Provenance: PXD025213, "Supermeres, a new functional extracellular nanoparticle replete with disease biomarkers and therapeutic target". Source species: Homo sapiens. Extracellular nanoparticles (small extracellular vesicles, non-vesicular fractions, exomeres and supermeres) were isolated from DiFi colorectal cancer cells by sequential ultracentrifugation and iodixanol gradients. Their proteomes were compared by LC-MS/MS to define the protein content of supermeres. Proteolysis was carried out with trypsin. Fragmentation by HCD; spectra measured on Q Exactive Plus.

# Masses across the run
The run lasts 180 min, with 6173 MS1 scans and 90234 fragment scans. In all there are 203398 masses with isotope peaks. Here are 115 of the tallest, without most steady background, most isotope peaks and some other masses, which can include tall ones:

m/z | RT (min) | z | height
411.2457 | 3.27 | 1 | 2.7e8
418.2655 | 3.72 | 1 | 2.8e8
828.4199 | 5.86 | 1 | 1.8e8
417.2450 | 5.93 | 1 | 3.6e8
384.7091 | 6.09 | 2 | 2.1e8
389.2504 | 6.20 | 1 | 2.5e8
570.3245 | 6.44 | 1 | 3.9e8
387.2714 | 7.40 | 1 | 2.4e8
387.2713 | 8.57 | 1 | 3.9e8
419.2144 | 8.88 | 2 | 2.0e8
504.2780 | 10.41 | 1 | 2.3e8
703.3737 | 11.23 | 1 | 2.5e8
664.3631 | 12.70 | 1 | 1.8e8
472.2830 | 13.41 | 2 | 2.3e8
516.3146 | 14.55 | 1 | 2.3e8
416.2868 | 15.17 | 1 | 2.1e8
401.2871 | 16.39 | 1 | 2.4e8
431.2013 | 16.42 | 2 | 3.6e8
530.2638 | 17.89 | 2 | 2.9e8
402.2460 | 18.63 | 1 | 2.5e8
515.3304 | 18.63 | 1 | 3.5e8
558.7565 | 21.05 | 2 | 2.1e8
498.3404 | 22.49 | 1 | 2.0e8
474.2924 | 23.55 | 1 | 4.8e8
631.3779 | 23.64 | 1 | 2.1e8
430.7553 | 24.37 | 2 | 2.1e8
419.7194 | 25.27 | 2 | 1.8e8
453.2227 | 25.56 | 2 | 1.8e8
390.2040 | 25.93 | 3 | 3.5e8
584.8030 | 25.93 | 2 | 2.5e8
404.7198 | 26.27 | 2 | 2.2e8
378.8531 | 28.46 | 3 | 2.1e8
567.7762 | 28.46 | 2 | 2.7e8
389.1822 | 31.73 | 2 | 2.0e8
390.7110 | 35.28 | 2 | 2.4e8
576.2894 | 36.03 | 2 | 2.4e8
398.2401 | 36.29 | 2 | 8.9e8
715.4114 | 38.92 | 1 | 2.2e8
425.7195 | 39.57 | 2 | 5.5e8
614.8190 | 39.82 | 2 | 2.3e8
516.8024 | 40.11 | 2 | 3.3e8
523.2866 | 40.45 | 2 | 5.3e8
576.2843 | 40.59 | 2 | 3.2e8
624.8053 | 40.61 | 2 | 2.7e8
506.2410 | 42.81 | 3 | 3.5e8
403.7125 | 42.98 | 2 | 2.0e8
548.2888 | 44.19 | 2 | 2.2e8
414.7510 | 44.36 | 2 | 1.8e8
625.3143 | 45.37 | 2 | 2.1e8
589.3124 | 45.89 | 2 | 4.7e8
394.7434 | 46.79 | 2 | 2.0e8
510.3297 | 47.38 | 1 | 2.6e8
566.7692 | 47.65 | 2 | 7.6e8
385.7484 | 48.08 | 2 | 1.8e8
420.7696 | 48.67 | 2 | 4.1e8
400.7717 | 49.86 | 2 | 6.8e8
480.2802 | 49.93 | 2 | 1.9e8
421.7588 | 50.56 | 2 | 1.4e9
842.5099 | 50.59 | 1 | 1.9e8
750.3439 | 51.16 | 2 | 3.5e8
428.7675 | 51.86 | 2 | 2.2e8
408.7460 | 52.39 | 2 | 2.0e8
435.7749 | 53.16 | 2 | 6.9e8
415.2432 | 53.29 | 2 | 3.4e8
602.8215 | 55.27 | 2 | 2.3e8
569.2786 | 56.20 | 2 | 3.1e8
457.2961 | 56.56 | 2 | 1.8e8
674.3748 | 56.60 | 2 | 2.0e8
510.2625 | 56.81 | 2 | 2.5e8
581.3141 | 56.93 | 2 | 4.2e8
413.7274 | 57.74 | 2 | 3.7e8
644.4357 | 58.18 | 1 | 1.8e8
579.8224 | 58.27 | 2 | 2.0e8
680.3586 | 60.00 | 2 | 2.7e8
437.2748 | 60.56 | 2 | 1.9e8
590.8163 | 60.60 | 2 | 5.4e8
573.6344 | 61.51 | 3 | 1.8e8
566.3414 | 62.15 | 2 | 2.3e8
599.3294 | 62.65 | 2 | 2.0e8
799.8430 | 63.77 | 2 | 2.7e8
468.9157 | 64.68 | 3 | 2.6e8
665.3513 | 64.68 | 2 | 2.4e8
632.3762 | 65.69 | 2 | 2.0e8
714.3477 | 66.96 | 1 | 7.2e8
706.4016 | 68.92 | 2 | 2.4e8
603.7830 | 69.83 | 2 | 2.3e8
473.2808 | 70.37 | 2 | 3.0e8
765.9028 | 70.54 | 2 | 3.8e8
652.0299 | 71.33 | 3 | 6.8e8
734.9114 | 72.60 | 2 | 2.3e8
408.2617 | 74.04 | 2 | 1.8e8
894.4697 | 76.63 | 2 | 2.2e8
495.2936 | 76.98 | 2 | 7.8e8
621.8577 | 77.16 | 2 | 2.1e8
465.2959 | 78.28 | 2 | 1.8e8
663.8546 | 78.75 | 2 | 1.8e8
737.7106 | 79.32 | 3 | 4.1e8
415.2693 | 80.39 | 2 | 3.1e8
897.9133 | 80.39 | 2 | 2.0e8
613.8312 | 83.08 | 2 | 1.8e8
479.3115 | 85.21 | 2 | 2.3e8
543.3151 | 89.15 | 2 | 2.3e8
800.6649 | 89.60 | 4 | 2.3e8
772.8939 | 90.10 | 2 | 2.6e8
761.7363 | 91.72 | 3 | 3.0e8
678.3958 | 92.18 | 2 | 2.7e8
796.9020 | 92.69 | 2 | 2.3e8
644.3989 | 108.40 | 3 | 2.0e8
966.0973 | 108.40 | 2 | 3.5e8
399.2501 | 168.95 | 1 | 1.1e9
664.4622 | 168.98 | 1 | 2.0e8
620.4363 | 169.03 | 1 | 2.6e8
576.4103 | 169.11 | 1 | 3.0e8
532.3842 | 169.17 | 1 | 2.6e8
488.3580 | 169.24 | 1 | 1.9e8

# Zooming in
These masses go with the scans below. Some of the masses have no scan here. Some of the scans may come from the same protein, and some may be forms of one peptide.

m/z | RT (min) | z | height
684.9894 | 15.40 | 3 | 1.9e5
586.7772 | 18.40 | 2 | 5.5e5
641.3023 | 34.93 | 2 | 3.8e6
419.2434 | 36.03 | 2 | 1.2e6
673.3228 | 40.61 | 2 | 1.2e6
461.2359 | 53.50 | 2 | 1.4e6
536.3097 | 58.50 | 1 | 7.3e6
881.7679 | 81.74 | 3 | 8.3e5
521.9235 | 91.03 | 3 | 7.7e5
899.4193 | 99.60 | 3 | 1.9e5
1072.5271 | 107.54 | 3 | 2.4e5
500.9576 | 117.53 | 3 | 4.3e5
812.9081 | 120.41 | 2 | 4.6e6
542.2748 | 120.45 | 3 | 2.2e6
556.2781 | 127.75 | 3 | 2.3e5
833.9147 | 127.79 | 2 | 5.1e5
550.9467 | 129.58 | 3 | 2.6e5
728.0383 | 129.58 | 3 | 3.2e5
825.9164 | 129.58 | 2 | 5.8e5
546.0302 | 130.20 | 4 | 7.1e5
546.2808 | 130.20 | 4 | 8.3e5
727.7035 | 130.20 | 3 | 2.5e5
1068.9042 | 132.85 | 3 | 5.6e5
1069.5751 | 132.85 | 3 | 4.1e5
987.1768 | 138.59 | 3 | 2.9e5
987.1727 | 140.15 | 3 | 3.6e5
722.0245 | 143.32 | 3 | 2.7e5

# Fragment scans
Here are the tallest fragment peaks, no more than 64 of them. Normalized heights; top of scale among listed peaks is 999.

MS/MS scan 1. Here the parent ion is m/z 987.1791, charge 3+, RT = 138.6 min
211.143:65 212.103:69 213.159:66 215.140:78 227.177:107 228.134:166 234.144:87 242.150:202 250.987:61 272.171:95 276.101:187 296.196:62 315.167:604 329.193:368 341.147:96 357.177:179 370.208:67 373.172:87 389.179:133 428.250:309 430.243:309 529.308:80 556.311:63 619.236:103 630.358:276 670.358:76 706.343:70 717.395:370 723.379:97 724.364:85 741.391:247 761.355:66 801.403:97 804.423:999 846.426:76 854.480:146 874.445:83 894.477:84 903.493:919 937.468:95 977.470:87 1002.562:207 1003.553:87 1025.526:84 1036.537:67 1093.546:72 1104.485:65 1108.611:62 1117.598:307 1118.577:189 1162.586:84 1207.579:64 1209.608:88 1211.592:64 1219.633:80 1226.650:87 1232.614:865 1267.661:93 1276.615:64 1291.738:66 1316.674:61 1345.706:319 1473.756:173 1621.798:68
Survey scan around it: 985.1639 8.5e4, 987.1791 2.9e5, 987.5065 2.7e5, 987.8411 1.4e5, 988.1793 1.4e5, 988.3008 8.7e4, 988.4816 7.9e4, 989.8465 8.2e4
Proposed peptide: SVQIQNALGSDIIM[Oxidation]QLDDVVSSTVTGPR
Reliability: secure, 99%
Not ruled out: none close
Protein: Queuine tRNA-ribosyltransferase catalytic subunit 1 (QTRT1, Q9BXR0)
Marked peaks: 227.177 [int II], 228.134 [int VQ], 242.150 [int QI], 272.171 [y2], 276.101 [int M[Oxidation]Q], 315.167 [b3], 329.193 [y3], 357.177 [int QLD], 370.208 [int QIQ], 373.172 [int LGSD], 428.250 [b4], 430.243 [y4], 529.308 [y5], 556.311 [b5], 630.358 [y6], 670.358 [b6], 717.395 [y7], 723.379 [b7-H2O], 724.364 [b7-NH3], 741.391 [b7], 804.423 [y8], 854.480 [b8], 894.477 [b9-NH3], 903.493 [y9], 1002.562 [y10], 1117.598 [y11], 1209.608 [b12-NH3], 1226.650 [b12], 1232.614 [y12], 1345.706 [y13], 1473.756 [y14]

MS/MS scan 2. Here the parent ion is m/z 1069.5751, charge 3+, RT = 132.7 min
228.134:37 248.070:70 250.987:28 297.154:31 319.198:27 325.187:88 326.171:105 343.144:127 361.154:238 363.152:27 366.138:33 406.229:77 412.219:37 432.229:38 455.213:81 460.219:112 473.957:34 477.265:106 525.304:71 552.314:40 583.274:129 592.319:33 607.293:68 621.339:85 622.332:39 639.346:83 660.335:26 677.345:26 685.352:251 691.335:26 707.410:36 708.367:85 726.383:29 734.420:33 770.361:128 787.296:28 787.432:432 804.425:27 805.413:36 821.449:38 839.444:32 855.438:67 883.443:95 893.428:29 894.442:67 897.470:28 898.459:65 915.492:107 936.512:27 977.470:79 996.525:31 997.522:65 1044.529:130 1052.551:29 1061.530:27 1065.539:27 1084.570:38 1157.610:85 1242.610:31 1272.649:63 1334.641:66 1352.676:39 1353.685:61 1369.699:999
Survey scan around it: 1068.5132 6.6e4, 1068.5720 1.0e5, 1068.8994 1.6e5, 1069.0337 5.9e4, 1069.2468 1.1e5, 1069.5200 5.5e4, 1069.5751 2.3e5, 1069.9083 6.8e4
Proposed peptide: C[Carbamidomethyl]SLVFYILSPLNLNSIPDIEQPNVASATK via the M+3 peak
Reliability: favoured, 80%
Not ruled out: C[Carbamidomethyl]SLVFYILSPLNLN[Deamidated]SIPDIEQPNVASATK via the M+2 peak (outside chance, 10%); C[Carbamidomethyl]SLVFYILSPLN[Deamidated]LNSIPDIEQPNVASATK via the M+2 peak (outside chance, 5%)
Either deamidation, or the instrument picked a heavier isotope.
Protein: Arrestin domain-containing protein 1 (ARRDC1, Q8N5I2)
Marked peaks (first sequence): 228.134 [int LN], 248.070 [b2], 319.198 [y3], 325.187 [int PLN], 326.171 [int IPD], 343.144 [b3-H2O], 361.154 [b3], 406.229 [y4], 412.219 [int SPLN], 432.229 [a4], 455.213 [int PDIE], 460.219 [b4], 477.265 [y5], 552.314 [int PLNLN], 583.274 [int PDIEQ], 607.293 [b5], 639.346 [int PLNLNS], 685.352 [y13^2], 770.361 [b6], 787.432 [y8], 883.443 [b7], 897.470 [y9-H2O], 898.459 [y9-NH3], 915.492 [y9], 996.525 [b8], 997.522 [b8 13C], 1044.529 [y10], 1052.551 [y20-NH3^2], 1065.539 [b9-H2O], 1157.610 [y11], 1272.649 [y12], 1352.676 [y13-NH3], 1353.685 [y13-NH3 13C], 1369.699 [y13]

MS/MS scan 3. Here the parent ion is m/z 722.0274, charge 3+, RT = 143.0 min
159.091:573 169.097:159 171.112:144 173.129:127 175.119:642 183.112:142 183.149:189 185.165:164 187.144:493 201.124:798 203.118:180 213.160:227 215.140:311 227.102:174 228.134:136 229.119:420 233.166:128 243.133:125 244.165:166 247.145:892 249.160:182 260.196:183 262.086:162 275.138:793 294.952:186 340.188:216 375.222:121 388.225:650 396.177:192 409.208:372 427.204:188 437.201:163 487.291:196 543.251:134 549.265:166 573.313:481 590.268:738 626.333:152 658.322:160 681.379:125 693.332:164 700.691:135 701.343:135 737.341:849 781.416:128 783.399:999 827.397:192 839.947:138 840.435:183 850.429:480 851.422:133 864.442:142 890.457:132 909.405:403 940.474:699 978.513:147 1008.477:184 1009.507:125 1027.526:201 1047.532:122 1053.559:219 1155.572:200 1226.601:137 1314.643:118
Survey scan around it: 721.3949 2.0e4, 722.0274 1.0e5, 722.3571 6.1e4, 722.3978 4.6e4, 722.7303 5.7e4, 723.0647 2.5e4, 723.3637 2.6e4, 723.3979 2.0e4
Proposed peptide: [Gln->pyro-Glu]-QPDLFKDIINM[Oxidation]LFYHDR
Reliability: secure, 99%
Not ruled out: none close
Protein: Glycogen phosphorylase, liver form (PYGL, P06737)
Marked peaks: 175.119 [y1], 409.208 [a4], 427.204 [y3], 437.201 [b4], 590.268 [y4], 700.691 [precursor-CH4SO^3], 737.341 [y5], 827.397 [b7], 850.429 [y6], 864.442 [y13^2], 940.474 [b8], 1053.559 [b9], 1314.643 [b11]

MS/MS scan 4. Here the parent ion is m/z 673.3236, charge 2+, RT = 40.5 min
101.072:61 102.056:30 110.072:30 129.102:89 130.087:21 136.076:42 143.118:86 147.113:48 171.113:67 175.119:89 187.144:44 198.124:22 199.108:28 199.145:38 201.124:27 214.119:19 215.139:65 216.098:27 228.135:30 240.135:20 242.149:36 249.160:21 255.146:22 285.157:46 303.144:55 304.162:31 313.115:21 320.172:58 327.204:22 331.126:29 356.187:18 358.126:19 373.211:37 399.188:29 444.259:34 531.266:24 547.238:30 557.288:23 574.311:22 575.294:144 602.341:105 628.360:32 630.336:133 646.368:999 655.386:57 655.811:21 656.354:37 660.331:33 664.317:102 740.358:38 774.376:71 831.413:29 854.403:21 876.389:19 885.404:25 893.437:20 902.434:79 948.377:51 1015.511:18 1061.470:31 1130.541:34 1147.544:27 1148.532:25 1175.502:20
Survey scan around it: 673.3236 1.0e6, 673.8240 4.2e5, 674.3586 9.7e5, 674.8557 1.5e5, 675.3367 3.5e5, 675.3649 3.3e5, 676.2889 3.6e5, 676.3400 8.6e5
Proposed peptide: QSDIQNLNEER
Reliability: secure, 99%
Not ruled out: none close
Protein: GATOR2 complex protein MIOS (MIOS, Q9NXC5)
Marked peaks: 101.072 [a1], 102.056 [imm E], 175.119 [y1], 216.098 [b2], 304.162 [y2], 313.115 [b3-H2O], 331.126 [b3], 660.331 [y5], 664.317 [precursor-H2O^2], 774.376 [y6], 885.404 [y7-NH3], 902.434 [y7], 1015.511 [y8], 1130.541 [y9]

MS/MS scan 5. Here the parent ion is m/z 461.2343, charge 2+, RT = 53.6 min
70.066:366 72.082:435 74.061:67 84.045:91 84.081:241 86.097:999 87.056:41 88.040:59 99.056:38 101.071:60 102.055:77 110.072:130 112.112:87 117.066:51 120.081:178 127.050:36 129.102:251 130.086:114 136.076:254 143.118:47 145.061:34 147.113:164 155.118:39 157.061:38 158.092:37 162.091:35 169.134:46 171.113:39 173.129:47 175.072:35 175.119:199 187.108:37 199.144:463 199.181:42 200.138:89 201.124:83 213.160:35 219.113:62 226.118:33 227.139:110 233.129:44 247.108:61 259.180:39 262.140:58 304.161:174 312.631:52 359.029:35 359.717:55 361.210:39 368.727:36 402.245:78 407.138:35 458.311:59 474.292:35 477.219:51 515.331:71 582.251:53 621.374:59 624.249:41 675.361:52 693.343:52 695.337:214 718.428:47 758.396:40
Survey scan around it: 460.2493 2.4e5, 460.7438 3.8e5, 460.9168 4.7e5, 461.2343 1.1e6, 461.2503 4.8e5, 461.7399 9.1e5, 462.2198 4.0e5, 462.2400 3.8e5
Proposed peptide: [Acetyl]-FGC[Carbamidomethyl]LVAGR
Reliability: uncertain, 40%
Not ruled out: none close
Protein: Protein Hikeshi (HIKESHI, Q53FT3), if the peptide is right
Marked peaks: 72.082 [imm V], 86.097 [imm L/I], 120.081 [imm F], 158.092 [y1-NH3], 162.091 [a1], 175.119 [y1], 219.113 [a2], 247.108 [b2], 402.245 [y4], 407.138 [b3], 515.331 [y5], 675.361 [y6]

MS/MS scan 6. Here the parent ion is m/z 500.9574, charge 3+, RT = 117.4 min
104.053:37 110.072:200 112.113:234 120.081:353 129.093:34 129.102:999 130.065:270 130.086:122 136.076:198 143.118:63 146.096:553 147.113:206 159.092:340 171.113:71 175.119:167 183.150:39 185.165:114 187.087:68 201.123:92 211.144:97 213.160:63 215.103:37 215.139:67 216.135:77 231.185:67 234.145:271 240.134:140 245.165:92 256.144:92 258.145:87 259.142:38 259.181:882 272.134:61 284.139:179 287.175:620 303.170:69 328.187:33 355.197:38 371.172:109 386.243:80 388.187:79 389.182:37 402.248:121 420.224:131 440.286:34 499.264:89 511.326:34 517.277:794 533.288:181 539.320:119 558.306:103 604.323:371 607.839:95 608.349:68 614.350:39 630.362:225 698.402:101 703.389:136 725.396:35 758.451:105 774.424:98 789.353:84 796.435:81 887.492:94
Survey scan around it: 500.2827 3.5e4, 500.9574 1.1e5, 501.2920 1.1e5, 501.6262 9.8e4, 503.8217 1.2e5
Proposed peptide: [Delta:H(2)C(2)]-IFVDIEKLPWSK
Reliability: probable, 85%
Not ruled out: none close
Protein: Glycogen phosphorylase, liver form (PYGL, P06737)
Marked peaks: 112.113 [a1], 120.081 [imm F], 129.102 [y1-H2O], 130.086 [y1-NH3], 147.113 [y1], 159.092 [imm W], 183.150 [int LP-CO], 211.144 [int LP], 215.103 [int VD], 216.135 [y2-H2O], 234.145 [y2], 240.134 [int EK-H2O], 256.144 [int PW-CO], 258.145 [int EK], 259.142 [y4^2], 259.181 [a2], 284.139 [int PW], 287.175 [b2], 328.187 [int VDI], 371.172 [int PWS], 386.243 [b3], 420.224 [y3], 499.264 [y4-H2O], 517.277 [y4], 558.306 [y9^2], 607.839 [y10^2], 614.350 [b5], 630.362 [y5], 758.451 [y6], 887.492 [y7]

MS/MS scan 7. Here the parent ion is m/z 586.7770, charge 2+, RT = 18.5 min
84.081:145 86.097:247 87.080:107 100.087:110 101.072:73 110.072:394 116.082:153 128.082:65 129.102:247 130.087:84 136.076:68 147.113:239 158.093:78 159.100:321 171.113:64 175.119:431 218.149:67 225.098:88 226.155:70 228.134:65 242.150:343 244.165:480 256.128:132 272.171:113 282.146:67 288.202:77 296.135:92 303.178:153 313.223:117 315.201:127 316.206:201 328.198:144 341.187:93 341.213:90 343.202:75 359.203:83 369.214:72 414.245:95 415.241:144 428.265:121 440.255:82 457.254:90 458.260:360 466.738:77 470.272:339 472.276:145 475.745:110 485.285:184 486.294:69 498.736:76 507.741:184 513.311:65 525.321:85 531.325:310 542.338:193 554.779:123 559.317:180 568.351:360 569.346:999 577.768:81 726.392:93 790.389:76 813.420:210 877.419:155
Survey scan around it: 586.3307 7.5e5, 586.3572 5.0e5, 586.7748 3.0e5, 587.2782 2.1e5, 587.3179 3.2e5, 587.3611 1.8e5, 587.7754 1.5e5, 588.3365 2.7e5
Proposed peptide: ASHSGM[Oxidation]INPSR
Reliability: secure, 99%
Not ruled out: none close
Protein: Protein jagged-1 (JAG1, P78504)
Marked peaks: 86.097 [imm L/I], 110.072 [imm H], 158.093 [y1-NH3], 175.119 [y1], 296.135 [b3], 359.203 [y3], 475.745 [y9-CH4SO^2], 498.736 [y9-H2O^2], 507.741 [y9^2], 554.779 [precursor-CH4SO^2], 577.768 [precursor-H2O^2], 726.392 [y7-CH4SO], 790.389 [y7], 813.420 [y8-CH4SO], 877.419 [y8]

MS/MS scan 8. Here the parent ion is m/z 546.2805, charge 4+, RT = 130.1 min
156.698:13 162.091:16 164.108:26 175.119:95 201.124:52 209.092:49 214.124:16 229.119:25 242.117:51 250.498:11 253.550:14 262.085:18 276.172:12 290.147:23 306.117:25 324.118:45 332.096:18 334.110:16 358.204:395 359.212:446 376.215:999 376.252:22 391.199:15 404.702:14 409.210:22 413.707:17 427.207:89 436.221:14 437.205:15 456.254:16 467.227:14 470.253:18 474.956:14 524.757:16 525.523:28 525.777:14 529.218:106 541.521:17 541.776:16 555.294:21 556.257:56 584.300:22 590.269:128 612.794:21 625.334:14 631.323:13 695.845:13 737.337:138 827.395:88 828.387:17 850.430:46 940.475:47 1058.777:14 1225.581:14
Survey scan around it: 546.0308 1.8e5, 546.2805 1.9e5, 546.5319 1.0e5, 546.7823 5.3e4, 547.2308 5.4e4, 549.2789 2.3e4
Proposed peptide: QPDLFKDIINM[Oxidation]LFYHDR via the M+1 peak
Reliability: secure, 98%
Not ruled out: none close
Protein: Glycogen phosphorylase, liver form (PYGL, P06737)
Marked peaks: 175.119 [y1], 209.092 [b2-NH3], 290.147 [y2], 324.118 [b3-NH3], 391.199 [int FKD], 413.707 [b7-H2O^2], 427.207 [y3], 436.221 [b4-H2O], 437.205 [b4-NH3], 470.253 [b8-H2O^2], 541.521 [precursor-H2O^4], 541.776 [precursor-NH3^4], 556.257 [y8^2], 584.300 [b10-NH3^2], 590.269 [y4], 612.794 [y9^2], 631.323 [b15^3], 737.337 [y5], 827.395 [b7-NH3], 850.430 [y6], 940.475 [b8-NH3]

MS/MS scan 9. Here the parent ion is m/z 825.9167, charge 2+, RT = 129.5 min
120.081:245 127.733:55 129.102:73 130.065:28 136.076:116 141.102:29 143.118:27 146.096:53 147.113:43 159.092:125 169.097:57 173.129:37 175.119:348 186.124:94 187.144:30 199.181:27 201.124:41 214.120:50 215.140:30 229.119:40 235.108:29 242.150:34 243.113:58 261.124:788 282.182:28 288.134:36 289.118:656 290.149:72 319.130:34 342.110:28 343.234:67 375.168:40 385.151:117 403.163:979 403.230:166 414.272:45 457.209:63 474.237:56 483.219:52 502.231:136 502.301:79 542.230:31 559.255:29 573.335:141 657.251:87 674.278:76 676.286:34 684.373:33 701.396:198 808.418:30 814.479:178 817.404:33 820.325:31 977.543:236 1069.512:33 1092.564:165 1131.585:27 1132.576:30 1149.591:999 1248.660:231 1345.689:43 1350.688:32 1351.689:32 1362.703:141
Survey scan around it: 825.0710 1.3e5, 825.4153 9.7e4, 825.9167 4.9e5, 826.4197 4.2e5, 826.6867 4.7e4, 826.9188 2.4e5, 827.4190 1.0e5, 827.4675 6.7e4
Proposed peptide: [Delta:H(2)C(2)]-DFNVGDYIQAVLDR
Reliability: favoured, 80%
Not ruled out: none close
Protein: Glycogen phosphorylase, liver form (PYGL, P06737), if the peptide is right
Marked peaks: 120.081 [imm F], 136.076 [imm Y], 175.119 [y1], 186.124 [int NV-CO], 201.124 [int LD-CO], 214.120 [int NV], 229.119 [int LD], 242.150 [int IQ], 261.124 [a2], 289.118 [b2], 290.149 [y2], 375.168 [a3], 385.151 [b3-H2O], 403.163 [b3], 403.230 [y3], 474.237 [a4], 502.231 [b4], 502.301 [y4], 542.230 [b5-NH3], 559.255 [b5], 573.335 [y5], 657.251 [b6-NH3], 674.278 [b6], 684.373 [y6-NH3], 701.396 [y6], 814.479 [y7], 817.404 [precursor-NH3^2], 977.543 [y8], 1092.564 [y9], 1131.585 [y10-H2O], 1149.591 [y10], 1248.660 [y11], 1362.703 [y12]

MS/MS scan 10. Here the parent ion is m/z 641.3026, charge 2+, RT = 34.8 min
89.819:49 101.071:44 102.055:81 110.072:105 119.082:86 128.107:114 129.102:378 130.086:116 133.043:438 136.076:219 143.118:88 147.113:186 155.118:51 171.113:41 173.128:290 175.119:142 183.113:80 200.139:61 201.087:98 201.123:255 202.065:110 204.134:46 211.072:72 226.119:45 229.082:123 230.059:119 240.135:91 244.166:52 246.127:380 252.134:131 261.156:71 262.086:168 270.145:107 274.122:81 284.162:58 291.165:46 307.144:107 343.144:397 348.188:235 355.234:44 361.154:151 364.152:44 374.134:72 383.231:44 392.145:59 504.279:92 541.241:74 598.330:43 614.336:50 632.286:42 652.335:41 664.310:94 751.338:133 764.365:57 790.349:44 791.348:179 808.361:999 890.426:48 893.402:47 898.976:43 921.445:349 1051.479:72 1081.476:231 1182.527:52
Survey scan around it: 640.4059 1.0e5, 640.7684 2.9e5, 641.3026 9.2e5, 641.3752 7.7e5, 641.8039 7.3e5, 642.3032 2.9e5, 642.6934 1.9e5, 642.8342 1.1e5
Proposed peptide: VTC[Carbamidomethyl]IGSC[Carbamidomethyl]GVSNK
Reliability: secure, 99%
Not ruled out: none close
Protein: Arrestin domain-containing protein 1 (ARRDC1, Q8N5I2)
Marked peaks: 129.102 [y1-H2O], 130.086 [y1-NH3], 133.043 [imm C(cam)], 143.118 [int IG-CO], 147.113 [y1], 171.113 [int IG], 173.128 [a2], 183.113 [b2-H2O], 201.123 [b2], 246.127 [int C[Carbamidomethyl]I-CO], 261.156 [y2], 262.086 [int TC[Carbamidomethyl]], 274.122 [int C[Carbamidomethyl]I], 343.144 [b3-H2O], 348.188 [y3], 361.154 [b3], 504.279 [y5], 541.241 [y10^2], 664.310 [y6], 751.338 [y7], 790.349 [y8-H2O], 808.361 [y8], 921.445 [y9], 1081.476 [y10], 1182.527 [y11]

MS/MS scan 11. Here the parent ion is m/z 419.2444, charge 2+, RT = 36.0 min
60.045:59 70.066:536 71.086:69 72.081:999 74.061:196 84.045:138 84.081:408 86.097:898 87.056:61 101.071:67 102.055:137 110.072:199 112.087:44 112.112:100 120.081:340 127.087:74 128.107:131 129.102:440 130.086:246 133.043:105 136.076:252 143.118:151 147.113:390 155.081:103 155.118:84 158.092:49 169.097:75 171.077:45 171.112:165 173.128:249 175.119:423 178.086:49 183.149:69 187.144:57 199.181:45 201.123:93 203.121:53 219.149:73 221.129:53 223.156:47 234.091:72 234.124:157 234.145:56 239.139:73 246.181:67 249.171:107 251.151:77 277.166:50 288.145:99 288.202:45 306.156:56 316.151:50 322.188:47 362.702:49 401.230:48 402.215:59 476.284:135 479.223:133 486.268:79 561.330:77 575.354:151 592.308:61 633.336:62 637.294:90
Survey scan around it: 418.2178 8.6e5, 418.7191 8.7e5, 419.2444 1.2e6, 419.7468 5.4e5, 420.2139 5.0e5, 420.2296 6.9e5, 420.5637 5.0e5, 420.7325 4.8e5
Proposed peptide: no peptide assigned

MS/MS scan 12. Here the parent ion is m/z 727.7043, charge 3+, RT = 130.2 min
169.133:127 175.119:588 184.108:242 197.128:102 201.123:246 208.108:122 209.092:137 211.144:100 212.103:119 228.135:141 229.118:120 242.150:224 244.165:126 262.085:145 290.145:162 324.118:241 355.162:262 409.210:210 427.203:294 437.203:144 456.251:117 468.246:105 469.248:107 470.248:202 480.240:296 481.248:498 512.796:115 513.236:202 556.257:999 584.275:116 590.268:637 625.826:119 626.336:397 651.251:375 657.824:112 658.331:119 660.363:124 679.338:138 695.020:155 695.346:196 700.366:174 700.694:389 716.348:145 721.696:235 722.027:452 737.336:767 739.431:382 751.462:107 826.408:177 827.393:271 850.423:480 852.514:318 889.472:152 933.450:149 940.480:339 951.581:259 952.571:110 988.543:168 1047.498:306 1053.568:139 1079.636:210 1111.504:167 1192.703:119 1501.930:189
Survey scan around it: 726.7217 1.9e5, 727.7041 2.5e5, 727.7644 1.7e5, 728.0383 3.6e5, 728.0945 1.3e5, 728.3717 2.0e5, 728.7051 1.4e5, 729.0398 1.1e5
Relative to scan 3, this peptide measures about 17.03 Da heavier. Recurring here: that scan's y1, y3, y4, y5 and y6.
Proposed peptide: QPDLFKDIINM[Oxidation]LFYHDR
Reliability: probable, 90%
Not ruled out: none close
Protein: Glycogen phosphorylase, liver form (PYGL, P06737)
Marked peaks: 175.119 [y1], 201.123 [int DL-CO], 208.108 [b2-H2O], 209.092 [b2-NH3], 228.135 [int IN], 229.118 [int DL], 262.085 [int NM[Oxidation]], 290.145 [y2], 324.118 [b3-NH3], 427.203 [y3], 437.203 [b4-NH3], 470.248 [b8-H2O^2], 556.257 [y8^2], 584.275 [b5-NH3], 590.268 [y4], 657.824 [b11-NH3^2], 658.331 [b11-NH3^2 13C], 721.696 [precursor-H2O^3], 722.027 [precursor-NH3^3], 737.336 [y5], 826.408 [b7-H2O], 827.393 [b7-NH3], 850.423 [y6], 940.480 [b8-NH3], 1047.498 [y8-CH4SO], 1053.568 [b9-NH3], 1111.504 [y8]

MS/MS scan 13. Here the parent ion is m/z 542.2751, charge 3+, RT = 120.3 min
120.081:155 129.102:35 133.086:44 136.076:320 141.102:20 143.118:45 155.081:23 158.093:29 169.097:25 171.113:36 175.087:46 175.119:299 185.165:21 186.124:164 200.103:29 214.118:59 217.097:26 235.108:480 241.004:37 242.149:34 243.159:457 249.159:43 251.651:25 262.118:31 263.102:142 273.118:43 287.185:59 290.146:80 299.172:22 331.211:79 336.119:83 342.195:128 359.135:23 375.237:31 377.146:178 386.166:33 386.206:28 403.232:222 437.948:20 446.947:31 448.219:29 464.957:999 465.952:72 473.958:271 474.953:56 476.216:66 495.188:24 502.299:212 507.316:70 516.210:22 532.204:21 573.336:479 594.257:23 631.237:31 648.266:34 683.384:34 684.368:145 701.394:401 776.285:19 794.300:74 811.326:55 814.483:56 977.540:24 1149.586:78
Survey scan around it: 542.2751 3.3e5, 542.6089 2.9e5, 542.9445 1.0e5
Proposed peptide: DFNVGDYIQAVLDR
Reliability: secure, 99%
Not ruled out: none close
Protein: Glycogen phosphorylase, liver form (PYGL, P06737)
Marked peaks: 120.081 [imm F], 136.076 [imm Y], 143.118 [int AV-CO], 158.093 [y1-NH3], 171.113 [int AV], 175.119 [y1], 186.124 [int NV-CO], 200.103 [int QA], 214.118 [int NV], 235.108 [a2], 242.149 [int IQ], 251.651 [y4^2], 262.118 [int FN], 263.102 [b2], 273.118 [y2-NH3], 290.146 [y2], 299.172 [int QAV], 336.119 [int GDY], 342.195 [y6-H2O^2], 359.135 [b3-H2O], 377.146 [b3], 386.166 [int NVGD], 386.206 [y3-NH3], 403.232 [y3], 448.219 [a4], 476.216 [b4], 502.299 [y4], 516.210 [b5-NH3], 573.336 [y5], 631.237 [b6-NH3], 648.266 [b6], 683.384 [y6-H2O], 684.368 [y6-NH3], 701.394 [y6], 794.300 [b7-NH3], 811.326 [b7], 814.483 [y7], 977.540 [y8], 1149.586 [y10]

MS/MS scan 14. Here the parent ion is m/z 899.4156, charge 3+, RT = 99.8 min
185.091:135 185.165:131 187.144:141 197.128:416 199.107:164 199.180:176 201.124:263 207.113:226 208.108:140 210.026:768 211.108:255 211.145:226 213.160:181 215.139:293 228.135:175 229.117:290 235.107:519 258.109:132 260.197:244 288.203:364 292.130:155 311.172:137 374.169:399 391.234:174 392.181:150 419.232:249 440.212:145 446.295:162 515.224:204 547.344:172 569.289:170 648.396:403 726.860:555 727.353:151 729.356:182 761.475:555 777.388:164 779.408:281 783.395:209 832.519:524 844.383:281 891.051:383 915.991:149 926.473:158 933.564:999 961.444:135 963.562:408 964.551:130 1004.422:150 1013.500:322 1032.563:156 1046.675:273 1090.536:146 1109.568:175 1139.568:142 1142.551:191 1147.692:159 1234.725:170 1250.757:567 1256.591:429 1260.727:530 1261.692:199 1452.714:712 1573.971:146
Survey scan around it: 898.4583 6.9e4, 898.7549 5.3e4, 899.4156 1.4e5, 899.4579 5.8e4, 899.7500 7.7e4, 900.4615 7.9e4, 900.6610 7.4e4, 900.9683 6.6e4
Proposed peptide: unassigned

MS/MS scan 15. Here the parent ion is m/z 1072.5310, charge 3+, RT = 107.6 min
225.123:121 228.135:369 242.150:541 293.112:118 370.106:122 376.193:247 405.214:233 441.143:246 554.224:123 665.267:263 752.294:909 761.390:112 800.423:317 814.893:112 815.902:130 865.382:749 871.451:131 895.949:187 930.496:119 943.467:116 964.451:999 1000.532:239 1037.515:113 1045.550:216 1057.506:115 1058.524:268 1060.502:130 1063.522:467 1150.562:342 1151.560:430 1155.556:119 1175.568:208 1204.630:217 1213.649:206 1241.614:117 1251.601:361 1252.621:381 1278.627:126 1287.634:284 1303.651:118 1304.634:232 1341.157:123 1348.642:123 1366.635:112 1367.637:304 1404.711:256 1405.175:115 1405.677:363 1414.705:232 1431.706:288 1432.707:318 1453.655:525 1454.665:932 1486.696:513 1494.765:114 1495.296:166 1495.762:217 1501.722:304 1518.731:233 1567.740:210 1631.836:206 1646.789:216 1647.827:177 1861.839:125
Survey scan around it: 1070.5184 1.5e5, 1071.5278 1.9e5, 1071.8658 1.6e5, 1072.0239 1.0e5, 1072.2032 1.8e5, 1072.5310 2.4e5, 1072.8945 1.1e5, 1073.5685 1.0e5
Proposed peptide: unidentified

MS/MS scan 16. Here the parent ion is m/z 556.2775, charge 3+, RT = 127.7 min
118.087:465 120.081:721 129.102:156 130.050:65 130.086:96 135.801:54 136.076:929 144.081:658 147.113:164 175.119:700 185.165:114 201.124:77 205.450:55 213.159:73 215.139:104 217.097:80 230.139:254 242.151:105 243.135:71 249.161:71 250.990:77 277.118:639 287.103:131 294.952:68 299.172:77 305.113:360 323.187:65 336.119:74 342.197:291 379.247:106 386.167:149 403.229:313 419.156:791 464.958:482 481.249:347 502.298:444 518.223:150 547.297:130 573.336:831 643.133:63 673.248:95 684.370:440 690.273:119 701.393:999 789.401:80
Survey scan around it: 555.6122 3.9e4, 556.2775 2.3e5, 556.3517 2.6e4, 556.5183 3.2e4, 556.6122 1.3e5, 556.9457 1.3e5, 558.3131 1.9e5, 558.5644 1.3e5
Against scan 13, this peptide measures about 42.01 Da heavier. Recurring here: scan 13's y1, y3, y4, y5 and y6. Shifted by that mass: that scan's b2 to 305.113, b3 to 419.156, b4 to 518.223, b6 to 690.273.
Proposed peptide: [Acetyl]-DFNVGDYIQAVLDR
Reliability: probable, 85%
Not ruled out: none close
Protein: Glycogen phosphorylase, liver form (PYGL, P06737)
Marked peaks: 120.081 [imm F], 130.050 [a1], 136.076 [imm Y], 175.119 [y1], 185.165 [int VL-CO], 213.159 [int VL], 242.151 [int IQ], 277.118 [a2], 287.103 [b2-H2O], 299.172 [int QAV], 305.113 [b2], 336.119 [int GDY], 342.197 [y6-H2O^2], 386.167 [int NVGD], 403.229 [y3], 419.156 [b3], 502.298 [y4], 518.223 [b4], 573.336 [y5], 673.248 [b6-NH3], 684.370 [y6-NH3], 690.273 [b6], 701.393 [y6]

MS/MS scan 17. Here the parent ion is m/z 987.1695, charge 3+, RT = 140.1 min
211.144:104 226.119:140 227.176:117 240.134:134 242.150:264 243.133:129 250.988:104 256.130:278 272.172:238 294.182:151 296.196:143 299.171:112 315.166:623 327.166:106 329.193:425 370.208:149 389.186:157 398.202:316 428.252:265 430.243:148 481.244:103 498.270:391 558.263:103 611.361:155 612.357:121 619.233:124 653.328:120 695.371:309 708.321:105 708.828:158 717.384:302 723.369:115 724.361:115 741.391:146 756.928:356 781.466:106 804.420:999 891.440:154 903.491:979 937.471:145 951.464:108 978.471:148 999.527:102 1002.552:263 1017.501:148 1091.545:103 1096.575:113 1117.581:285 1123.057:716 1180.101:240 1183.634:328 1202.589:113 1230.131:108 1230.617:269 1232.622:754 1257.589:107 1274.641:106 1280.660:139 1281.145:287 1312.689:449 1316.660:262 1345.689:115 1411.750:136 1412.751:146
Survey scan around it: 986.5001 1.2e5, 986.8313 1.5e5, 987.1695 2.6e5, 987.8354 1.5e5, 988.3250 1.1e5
The same precursor as scan 1. Recurring here: that scan's y4, y7, y8, y9, y10, y11, y12 and y13.
Proposed peptide: SVQIQNALGSDIIM[Oxidation]QLDDVVSSTVTGPR
Reliability: secure, 99%
Not ruled out: none close
Protein: Queuine tRNA-ribosyltransferase catalytic subunit 1 (QTRT1, Q9BXR0)
Marked peaks: 227.176 [int II], 242.150 [int QI], 256.130 [int TGP], 272.172 [y2], 299.171 [int NAL], 315.166 [b3], 329.193 [y3], 370.208 [int QIQ], 389.186 [int IM[Oxidation]Q], 428.252 [b4], 430.243 [y4], 612.357 [y6-H2O], 653.328 [b6-NH3], 717.384 [y7], 723.369 [b7-H2O], 724.361 [b7-NH3], 741.391 [b7], 804.420 [y8], 903.491 [y9], 1002.552 [y10], 1117.581 [y11], 1202.589 [y23^2], 1232.622 [y12], 1345.689 [y13]

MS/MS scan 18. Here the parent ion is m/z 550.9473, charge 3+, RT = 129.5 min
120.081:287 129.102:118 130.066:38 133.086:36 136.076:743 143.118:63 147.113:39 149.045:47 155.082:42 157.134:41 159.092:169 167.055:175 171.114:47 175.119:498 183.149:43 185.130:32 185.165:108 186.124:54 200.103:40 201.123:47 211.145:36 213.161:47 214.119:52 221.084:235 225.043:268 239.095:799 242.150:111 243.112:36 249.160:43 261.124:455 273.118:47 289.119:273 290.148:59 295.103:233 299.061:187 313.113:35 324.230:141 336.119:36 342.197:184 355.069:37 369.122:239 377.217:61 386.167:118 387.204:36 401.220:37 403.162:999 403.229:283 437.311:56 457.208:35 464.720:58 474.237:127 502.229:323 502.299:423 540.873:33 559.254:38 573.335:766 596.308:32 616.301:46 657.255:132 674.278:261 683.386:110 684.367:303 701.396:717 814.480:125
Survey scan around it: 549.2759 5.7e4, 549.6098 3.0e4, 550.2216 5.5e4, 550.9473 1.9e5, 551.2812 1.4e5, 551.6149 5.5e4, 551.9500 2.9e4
Against scan 13, this peptide measures about 26.02 Da heavier. The peaks in common include that scan's y1, y2, y3, y4, y5, y6 and y7. Shifted by that mass: that scan's b2 to 289.119, b3 to 403.162, b4 to 502.229, b6 to 674.278.
Proposed peptide: [Delta:H(2)C(2)]-DFNVGDYIQAVLDR
Reliability: probable, 90%
Not ruled out: none close
Protein: Glycogen phosphorylase, liver form (PYGL, P06737)
Marked peaks: 120.081 [imm F], 136.076 [imm Y], 143.118 [int AV-CO], 171.114 [int AV], 175.119 [y1], 185.165 [int VL-CO], 186.124 [int NV-CO], 200.103 [int QA], 213.161 [int VL], 214.119 [int NV], 242.150 [int IQ], 261.124 [a2], 273.118 [y2-NH3], 289.119 [b2], 290.148 [y2], 336.119 [int GDY], 342.197 [y6-H2O^2], 386.167 [int NVGD], 403.162 [b3], 403.229 [y3], 474.237 [a4], 502.229 [b4], 502.299 [y4], 559.254 [b5], 573.335 [y5], 657.255 [b6-NH3], 674.278 [b6], 683.386 [y6-H2O], 684.367 [y6-NH3], 701.396 [y6], 814.480 [y7]

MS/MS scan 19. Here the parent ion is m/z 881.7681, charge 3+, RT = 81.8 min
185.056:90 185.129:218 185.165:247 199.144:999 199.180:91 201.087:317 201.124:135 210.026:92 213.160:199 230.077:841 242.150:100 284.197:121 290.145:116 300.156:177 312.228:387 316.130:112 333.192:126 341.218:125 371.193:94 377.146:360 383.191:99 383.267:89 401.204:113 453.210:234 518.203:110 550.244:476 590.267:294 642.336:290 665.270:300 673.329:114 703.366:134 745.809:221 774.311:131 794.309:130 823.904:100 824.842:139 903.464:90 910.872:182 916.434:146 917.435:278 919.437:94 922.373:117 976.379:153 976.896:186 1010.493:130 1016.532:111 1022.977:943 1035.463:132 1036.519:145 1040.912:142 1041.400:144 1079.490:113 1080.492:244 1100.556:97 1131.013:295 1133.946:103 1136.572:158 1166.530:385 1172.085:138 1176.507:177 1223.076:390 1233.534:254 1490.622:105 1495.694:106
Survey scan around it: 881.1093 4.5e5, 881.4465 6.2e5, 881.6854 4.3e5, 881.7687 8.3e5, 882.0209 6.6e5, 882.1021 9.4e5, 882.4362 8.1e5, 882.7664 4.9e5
Proposed peptide: VVLATDPDADRLAAAELQEN[Deamidated]GC[Carbamidomethyl]WK
Reliability: secure, 99%
Not ruled out: none close
Protein: Glucose 1,6-bisphosphate synthase (PGM2L1, Q6PCE3)
Marked peaks: 199.144 [b2], 284.197 [int VLA], 312.228 [b3], 333.192 [y2], 371.193 [int ELQ], 383.267 [b4], 401.204 [int LATD], 550.244 [y4], 665.270 [y5], 794.309 [y6], 823.904 [y14^2], 922.373 [y7], 1022.977 [y18^2], 1035.463 [y8], 1080.492 [y19^2], 1131.013 [y20^2], 1136.572 [b11-NH3], 1166.530 [y21^2], 1223.076 [y22^2]

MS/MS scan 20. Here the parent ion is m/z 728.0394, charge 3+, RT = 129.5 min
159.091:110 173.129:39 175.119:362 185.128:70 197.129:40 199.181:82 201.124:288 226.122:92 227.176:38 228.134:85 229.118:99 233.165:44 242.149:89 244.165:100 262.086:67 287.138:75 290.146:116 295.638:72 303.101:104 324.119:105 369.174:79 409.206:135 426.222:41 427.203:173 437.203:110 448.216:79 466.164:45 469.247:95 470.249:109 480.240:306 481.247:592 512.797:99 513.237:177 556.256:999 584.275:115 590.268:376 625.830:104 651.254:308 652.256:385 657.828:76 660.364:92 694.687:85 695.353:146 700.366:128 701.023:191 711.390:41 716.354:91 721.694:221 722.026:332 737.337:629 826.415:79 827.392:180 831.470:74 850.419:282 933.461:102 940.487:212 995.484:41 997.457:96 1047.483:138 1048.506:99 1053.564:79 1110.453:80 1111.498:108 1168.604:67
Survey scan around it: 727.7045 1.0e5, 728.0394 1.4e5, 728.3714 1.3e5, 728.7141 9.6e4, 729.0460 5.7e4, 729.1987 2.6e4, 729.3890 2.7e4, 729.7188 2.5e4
Proposed peptide: QPDLFKDIINM[Oxidation]LFYHDR via the M+1 peak
Reliability: secure, 98%
Not ruled out: none close
Protein: Glycogen phosphorylase, liver form (PYGL, P06737)
Marked peaks: 175.119 [y1], 199.181 [int II-CO], 201.124 [int DL-CO], 226.122 [b2], 227.176 [int II], 228.134 [int IN], 229.118 [int DL], 262.086 [int NM[Oxidation]], 290.146 [y2], 295.638 [y4^2], 324.119 [b3-NH3], 369.174 [y5^2], 427.203 [y3], 437.203 [b4-NH3], 470.249 [b8-H2O^2], 556.256 [y8^2], 584.275 [b5-NH3], 590.268 [y4], 657.828 [b11-NH3^2], 711.390 [b6-H2O], 721.694 [precursor-H2O^3], 722.026 [precursor-NH3^3], 737.337 [y5], 826.415 [b7-H2O], 827.392 [b7-NH3], 850.419 [y6], 933.461 [y7-CH4SO], 940.487 [b8-NH3], 995.484 [b16-NH3^2], 997.457 [y7], 1053.564 [b9-NH3], 1111.498 [y8]

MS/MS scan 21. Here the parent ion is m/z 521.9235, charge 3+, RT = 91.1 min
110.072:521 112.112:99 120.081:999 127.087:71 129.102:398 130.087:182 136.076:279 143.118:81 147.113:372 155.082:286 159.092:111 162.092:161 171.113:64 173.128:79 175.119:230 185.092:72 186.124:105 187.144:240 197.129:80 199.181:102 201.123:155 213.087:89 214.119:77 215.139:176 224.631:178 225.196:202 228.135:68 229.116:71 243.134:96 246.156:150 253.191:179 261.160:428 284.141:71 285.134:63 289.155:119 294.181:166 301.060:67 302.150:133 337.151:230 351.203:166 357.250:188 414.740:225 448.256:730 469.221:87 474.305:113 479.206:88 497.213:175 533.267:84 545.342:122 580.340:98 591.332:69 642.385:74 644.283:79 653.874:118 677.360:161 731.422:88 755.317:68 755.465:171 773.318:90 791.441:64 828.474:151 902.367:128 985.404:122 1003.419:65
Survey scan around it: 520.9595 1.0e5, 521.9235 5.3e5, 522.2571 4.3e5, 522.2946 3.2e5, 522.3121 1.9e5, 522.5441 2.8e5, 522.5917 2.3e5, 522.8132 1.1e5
Proposed peptide: [Delta:H(2)C(2)]-EGFHFEETLPGFK
Reliability: probable, 85%
Not ruled out: none close
Protein: Glucose 1,6-bisphosphate synthase (PGM2L1, Q6PCE3)
Marked peaks: 110.072 [imm H], 120.081 [imm F], 127.087 [int PG-CO], 129.102 [y1-H2O], 130.087 [y1-NH3], 147.113 [y1], 155.082 [int PG], 185.092 [a2], 187.144 [int TL-CO], 197.129 [int TL-H2O], 213.087 [b2], 215.139 [int TL], 224.631 [y4^2], 285.134 [int FH], 294.181 [y2], 302.150 [int PGF], 351.203 [y3], 448.256 [y4], 469.221 [a4], 479.206 [b4-H2O], 497.213 [b4], 644.283 [b5], 755.317 [b6-H2O], 773.318 [b6], 902.367 [b7], 985.404 [b8-H2O], 1003.419 [b8]

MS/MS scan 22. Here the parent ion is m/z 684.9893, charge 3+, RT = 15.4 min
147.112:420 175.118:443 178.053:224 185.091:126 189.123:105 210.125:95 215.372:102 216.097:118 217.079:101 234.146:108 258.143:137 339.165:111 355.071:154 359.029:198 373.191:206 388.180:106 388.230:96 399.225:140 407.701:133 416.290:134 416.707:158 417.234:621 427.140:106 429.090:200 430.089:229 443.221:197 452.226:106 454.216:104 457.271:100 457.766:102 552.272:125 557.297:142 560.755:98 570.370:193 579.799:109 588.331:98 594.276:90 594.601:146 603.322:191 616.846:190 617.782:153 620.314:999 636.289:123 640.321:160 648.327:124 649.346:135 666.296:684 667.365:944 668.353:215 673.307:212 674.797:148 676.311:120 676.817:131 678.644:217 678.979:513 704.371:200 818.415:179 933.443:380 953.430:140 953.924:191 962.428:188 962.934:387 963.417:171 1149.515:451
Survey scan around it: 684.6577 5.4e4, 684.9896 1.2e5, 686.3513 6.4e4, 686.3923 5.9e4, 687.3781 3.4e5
Proposed peptide: KPGSHTHSASEDNTTNNVR via the M+1 peak
Reliability: secure, 99%
Not ruled out: none close
Protein: Protein jagged-1 (JAG1, P78504)
Marked peaks: 175.118 [y1], 373.191 [b7^2], 388.230 [y3], 407.701 [b8-H2O^2], 416.707 [b8^2], 443.221 [b9-H2O^2], 452.226 [b9^2], 603.322 [y5], 617.782 [b12^2], 674.797 [b13^2], 678.644 [precursor-H2O^3], 678.979 [precursor-NH3^3], 704.371 [y6], 818.415 [y7], 933.443 [y8], 953.430 [y18-H2O^2], 953.924 [y18-NH3^2], 962.428 [y18^2], 962.934 [y18^2 13C], 1149.515 [y10]

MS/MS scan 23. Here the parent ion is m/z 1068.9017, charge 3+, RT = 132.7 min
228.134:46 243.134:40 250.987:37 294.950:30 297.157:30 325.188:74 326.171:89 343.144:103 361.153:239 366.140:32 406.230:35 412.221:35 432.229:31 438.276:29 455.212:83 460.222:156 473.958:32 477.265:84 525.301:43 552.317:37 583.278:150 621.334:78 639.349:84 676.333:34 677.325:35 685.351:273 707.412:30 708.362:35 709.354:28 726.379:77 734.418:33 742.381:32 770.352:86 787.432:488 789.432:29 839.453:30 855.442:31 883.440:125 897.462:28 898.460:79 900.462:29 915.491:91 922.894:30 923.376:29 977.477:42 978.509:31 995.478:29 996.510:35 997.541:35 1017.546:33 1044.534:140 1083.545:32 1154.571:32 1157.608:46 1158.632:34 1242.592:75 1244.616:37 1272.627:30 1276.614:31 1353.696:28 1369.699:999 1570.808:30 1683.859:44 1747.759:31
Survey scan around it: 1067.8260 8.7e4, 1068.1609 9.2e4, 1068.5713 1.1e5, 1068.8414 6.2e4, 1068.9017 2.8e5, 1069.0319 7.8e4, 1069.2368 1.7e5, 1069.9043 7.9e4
Proposed peptide: C[Carbamidomethyl]SLVFYILSPLNLNSIPDIEQPNVASATK via the M+1 peak
Reliability: probable, 90%
Not ruled out: C[Carbamidomethyl]SLVFYILSPLN[Deamidated]LNSIPDIEQPNVASATK (outside chance, 5%)
Either deamidation, or the instrument picked a heavier isotope.
Protein: Arrestin domain-containing protein 1 (ARRDC1, Q8N5I2)
Marked peaks (first sequence): 228.134 [int LN], 243.134 [int IE], 325.188 [int PLN], 326.171 [int IPD], 343.144 [b3-H2O], 361.153 [b3], 406.230 [y4], 412.221 [int SPLN], 432.229 [a4], 455.212 [int PDIE], 460.222 [b4], 477.265 [y5], 552.317 [int PLNLN], 639.349 [int PLNLNS], 685.351 [y13^2], 770.352 [b6], 787.432 [y8], 855.442 [a7], 883.440 [b7], 897.462 [y9-H2O], 898.460 [y9-NH3], 915.491 [y9], 978.509 [b8-H2O], 996.510 [b8], 1044.534 [y10], 1083.545 [b9], 1157.608 [y11], 1272.627 [y12], 1369.699 [y13], 1683.859 [y16]

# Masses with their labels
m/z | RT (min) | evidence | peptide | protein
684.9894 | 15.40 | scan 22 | KPGSHTHSASEDNTTNNVR via the M+1 peak | JAG1
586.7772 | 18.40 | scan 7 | ASHSGM[Oxidation]INPSR | JAG1
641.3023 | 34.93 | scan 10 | VTC[Carbamidomethyl]IGSC[Carbamidomethyl]GVSNK | ARRDC1
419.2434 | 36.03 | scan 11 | not assigned | -
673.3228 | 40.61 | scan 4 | QSDIQNLNEER | MIOS
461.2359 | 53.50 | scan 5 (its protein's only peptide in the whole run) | [Acetyl]-FGC[Carbamidomethyl]LVAGR (only a guess) | HIKESHI, if the peptide is right (rests on one peptide)
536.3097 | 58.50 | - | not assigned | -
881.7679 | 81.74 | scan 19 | VVLATDPDADRLAAAELQEN[Deamidated]GC[Carbamidomethyl]WK | PGM2L1
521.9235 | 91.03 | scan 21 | [Delta:H(2)C(2)]-EGFHFEETLPGFK | PGM2L1
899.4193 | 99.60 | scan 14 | not assigned | -
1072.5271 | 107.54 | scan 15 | not assigned | -
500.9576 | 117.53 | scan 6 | [Delta:H(2)C(2)]-IFVDIEKLPWSK | PYGL
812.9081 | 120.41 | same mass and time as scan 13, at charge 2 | DFNVGDYIQAVLDR | PYGL
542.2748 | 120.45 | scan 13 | DFNVGDYIQAVLDR | PYGL
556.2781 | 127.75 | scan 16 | [Acetyl]-DFNVGDYIQAVLDR | PYGL
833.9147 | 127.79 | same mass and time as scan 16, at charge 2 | [Acetyl]-DFNVGDYIQAVLDR | PYGL
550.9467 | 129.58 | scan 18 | [Delta:H(2)C(2)]-DFNVGDYIQAVLDR | PYGL
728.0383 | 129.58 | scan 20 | QPDLFKDIINM[Oxidation]LFYHDR via the M+1 peak | PYGL
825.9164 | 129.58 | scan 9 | [Delta:H(2)C(2)]-DFNVGDYIQAVLDR (uncertain) | PYGL, if the peptide is right
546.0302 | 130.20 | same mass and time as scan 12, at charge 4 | QPDLFKDIINM[Oxidation]LFYHDR | PYGL
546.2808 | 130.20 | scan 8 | QPDLFKDIINM[Oxidation]LFYHDR via the M+1 peak | PYGL
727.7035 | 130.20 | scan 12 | QPDLFKDIINM[Oxidation]LFYHDR | PYGL
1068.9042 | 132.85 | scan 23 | C[Carbamidomethyl]SLVFYILSPLNLNSIPDIEQPNVASATK via the M+1 peak | ARRDC1
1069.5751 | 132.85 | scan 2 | C[Carbamidomethyl]SLVFYILSPLNLNSIPDIEQPNVASATK via the M+3 peak (uncertain) | ARRDC1
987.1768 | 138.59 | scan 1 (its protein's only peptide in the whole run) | SVQIQNALGSDIIM[Oxidation]QLDDVVSSTVTGPR | QTRT1 (rests on one peptide)
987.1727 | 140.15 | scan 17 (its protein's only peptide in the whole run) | SVQIQNALGSDIIM[Oxidation]QLDDVVSSTVTGPR | QTRT1 (rests on one peptide)
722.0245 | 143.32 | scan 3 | [Gln->pyro-Glu]-QPDLFKDIINM[Oxidation]LFYHDR | PYGL

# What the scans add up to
- Scans 2, 10 and 23: 2 peptides of Arrestin domain-containing protein 1 (ARRDC1, Q8N5I2). These scans cover residues 43-54 and 126-154 of its 433 residues.
- Scans 3, 6, 8, 12, 13, 16, 18 and 20: 3 peptides of Glycogen phosphorylase, liver form (PYGL, P06737). These scans cover residues 257-270, 353-364 and 755-771 of its 847 residues. Scan 9 may belong here too.
- Scans 7 and 22: 2 peptides of Protein jagged-1 (JAG1, P78504). These scans cover residues 155-165 and 1098-1116 of its 1218 residues.
- Scans 19 and 21: 2 peptides of Glucose 1,6-bisphosphate synthase (PGM2L1, Q6PCE3). These scans cover residues 327-350 and 401-413 of its 622 residues.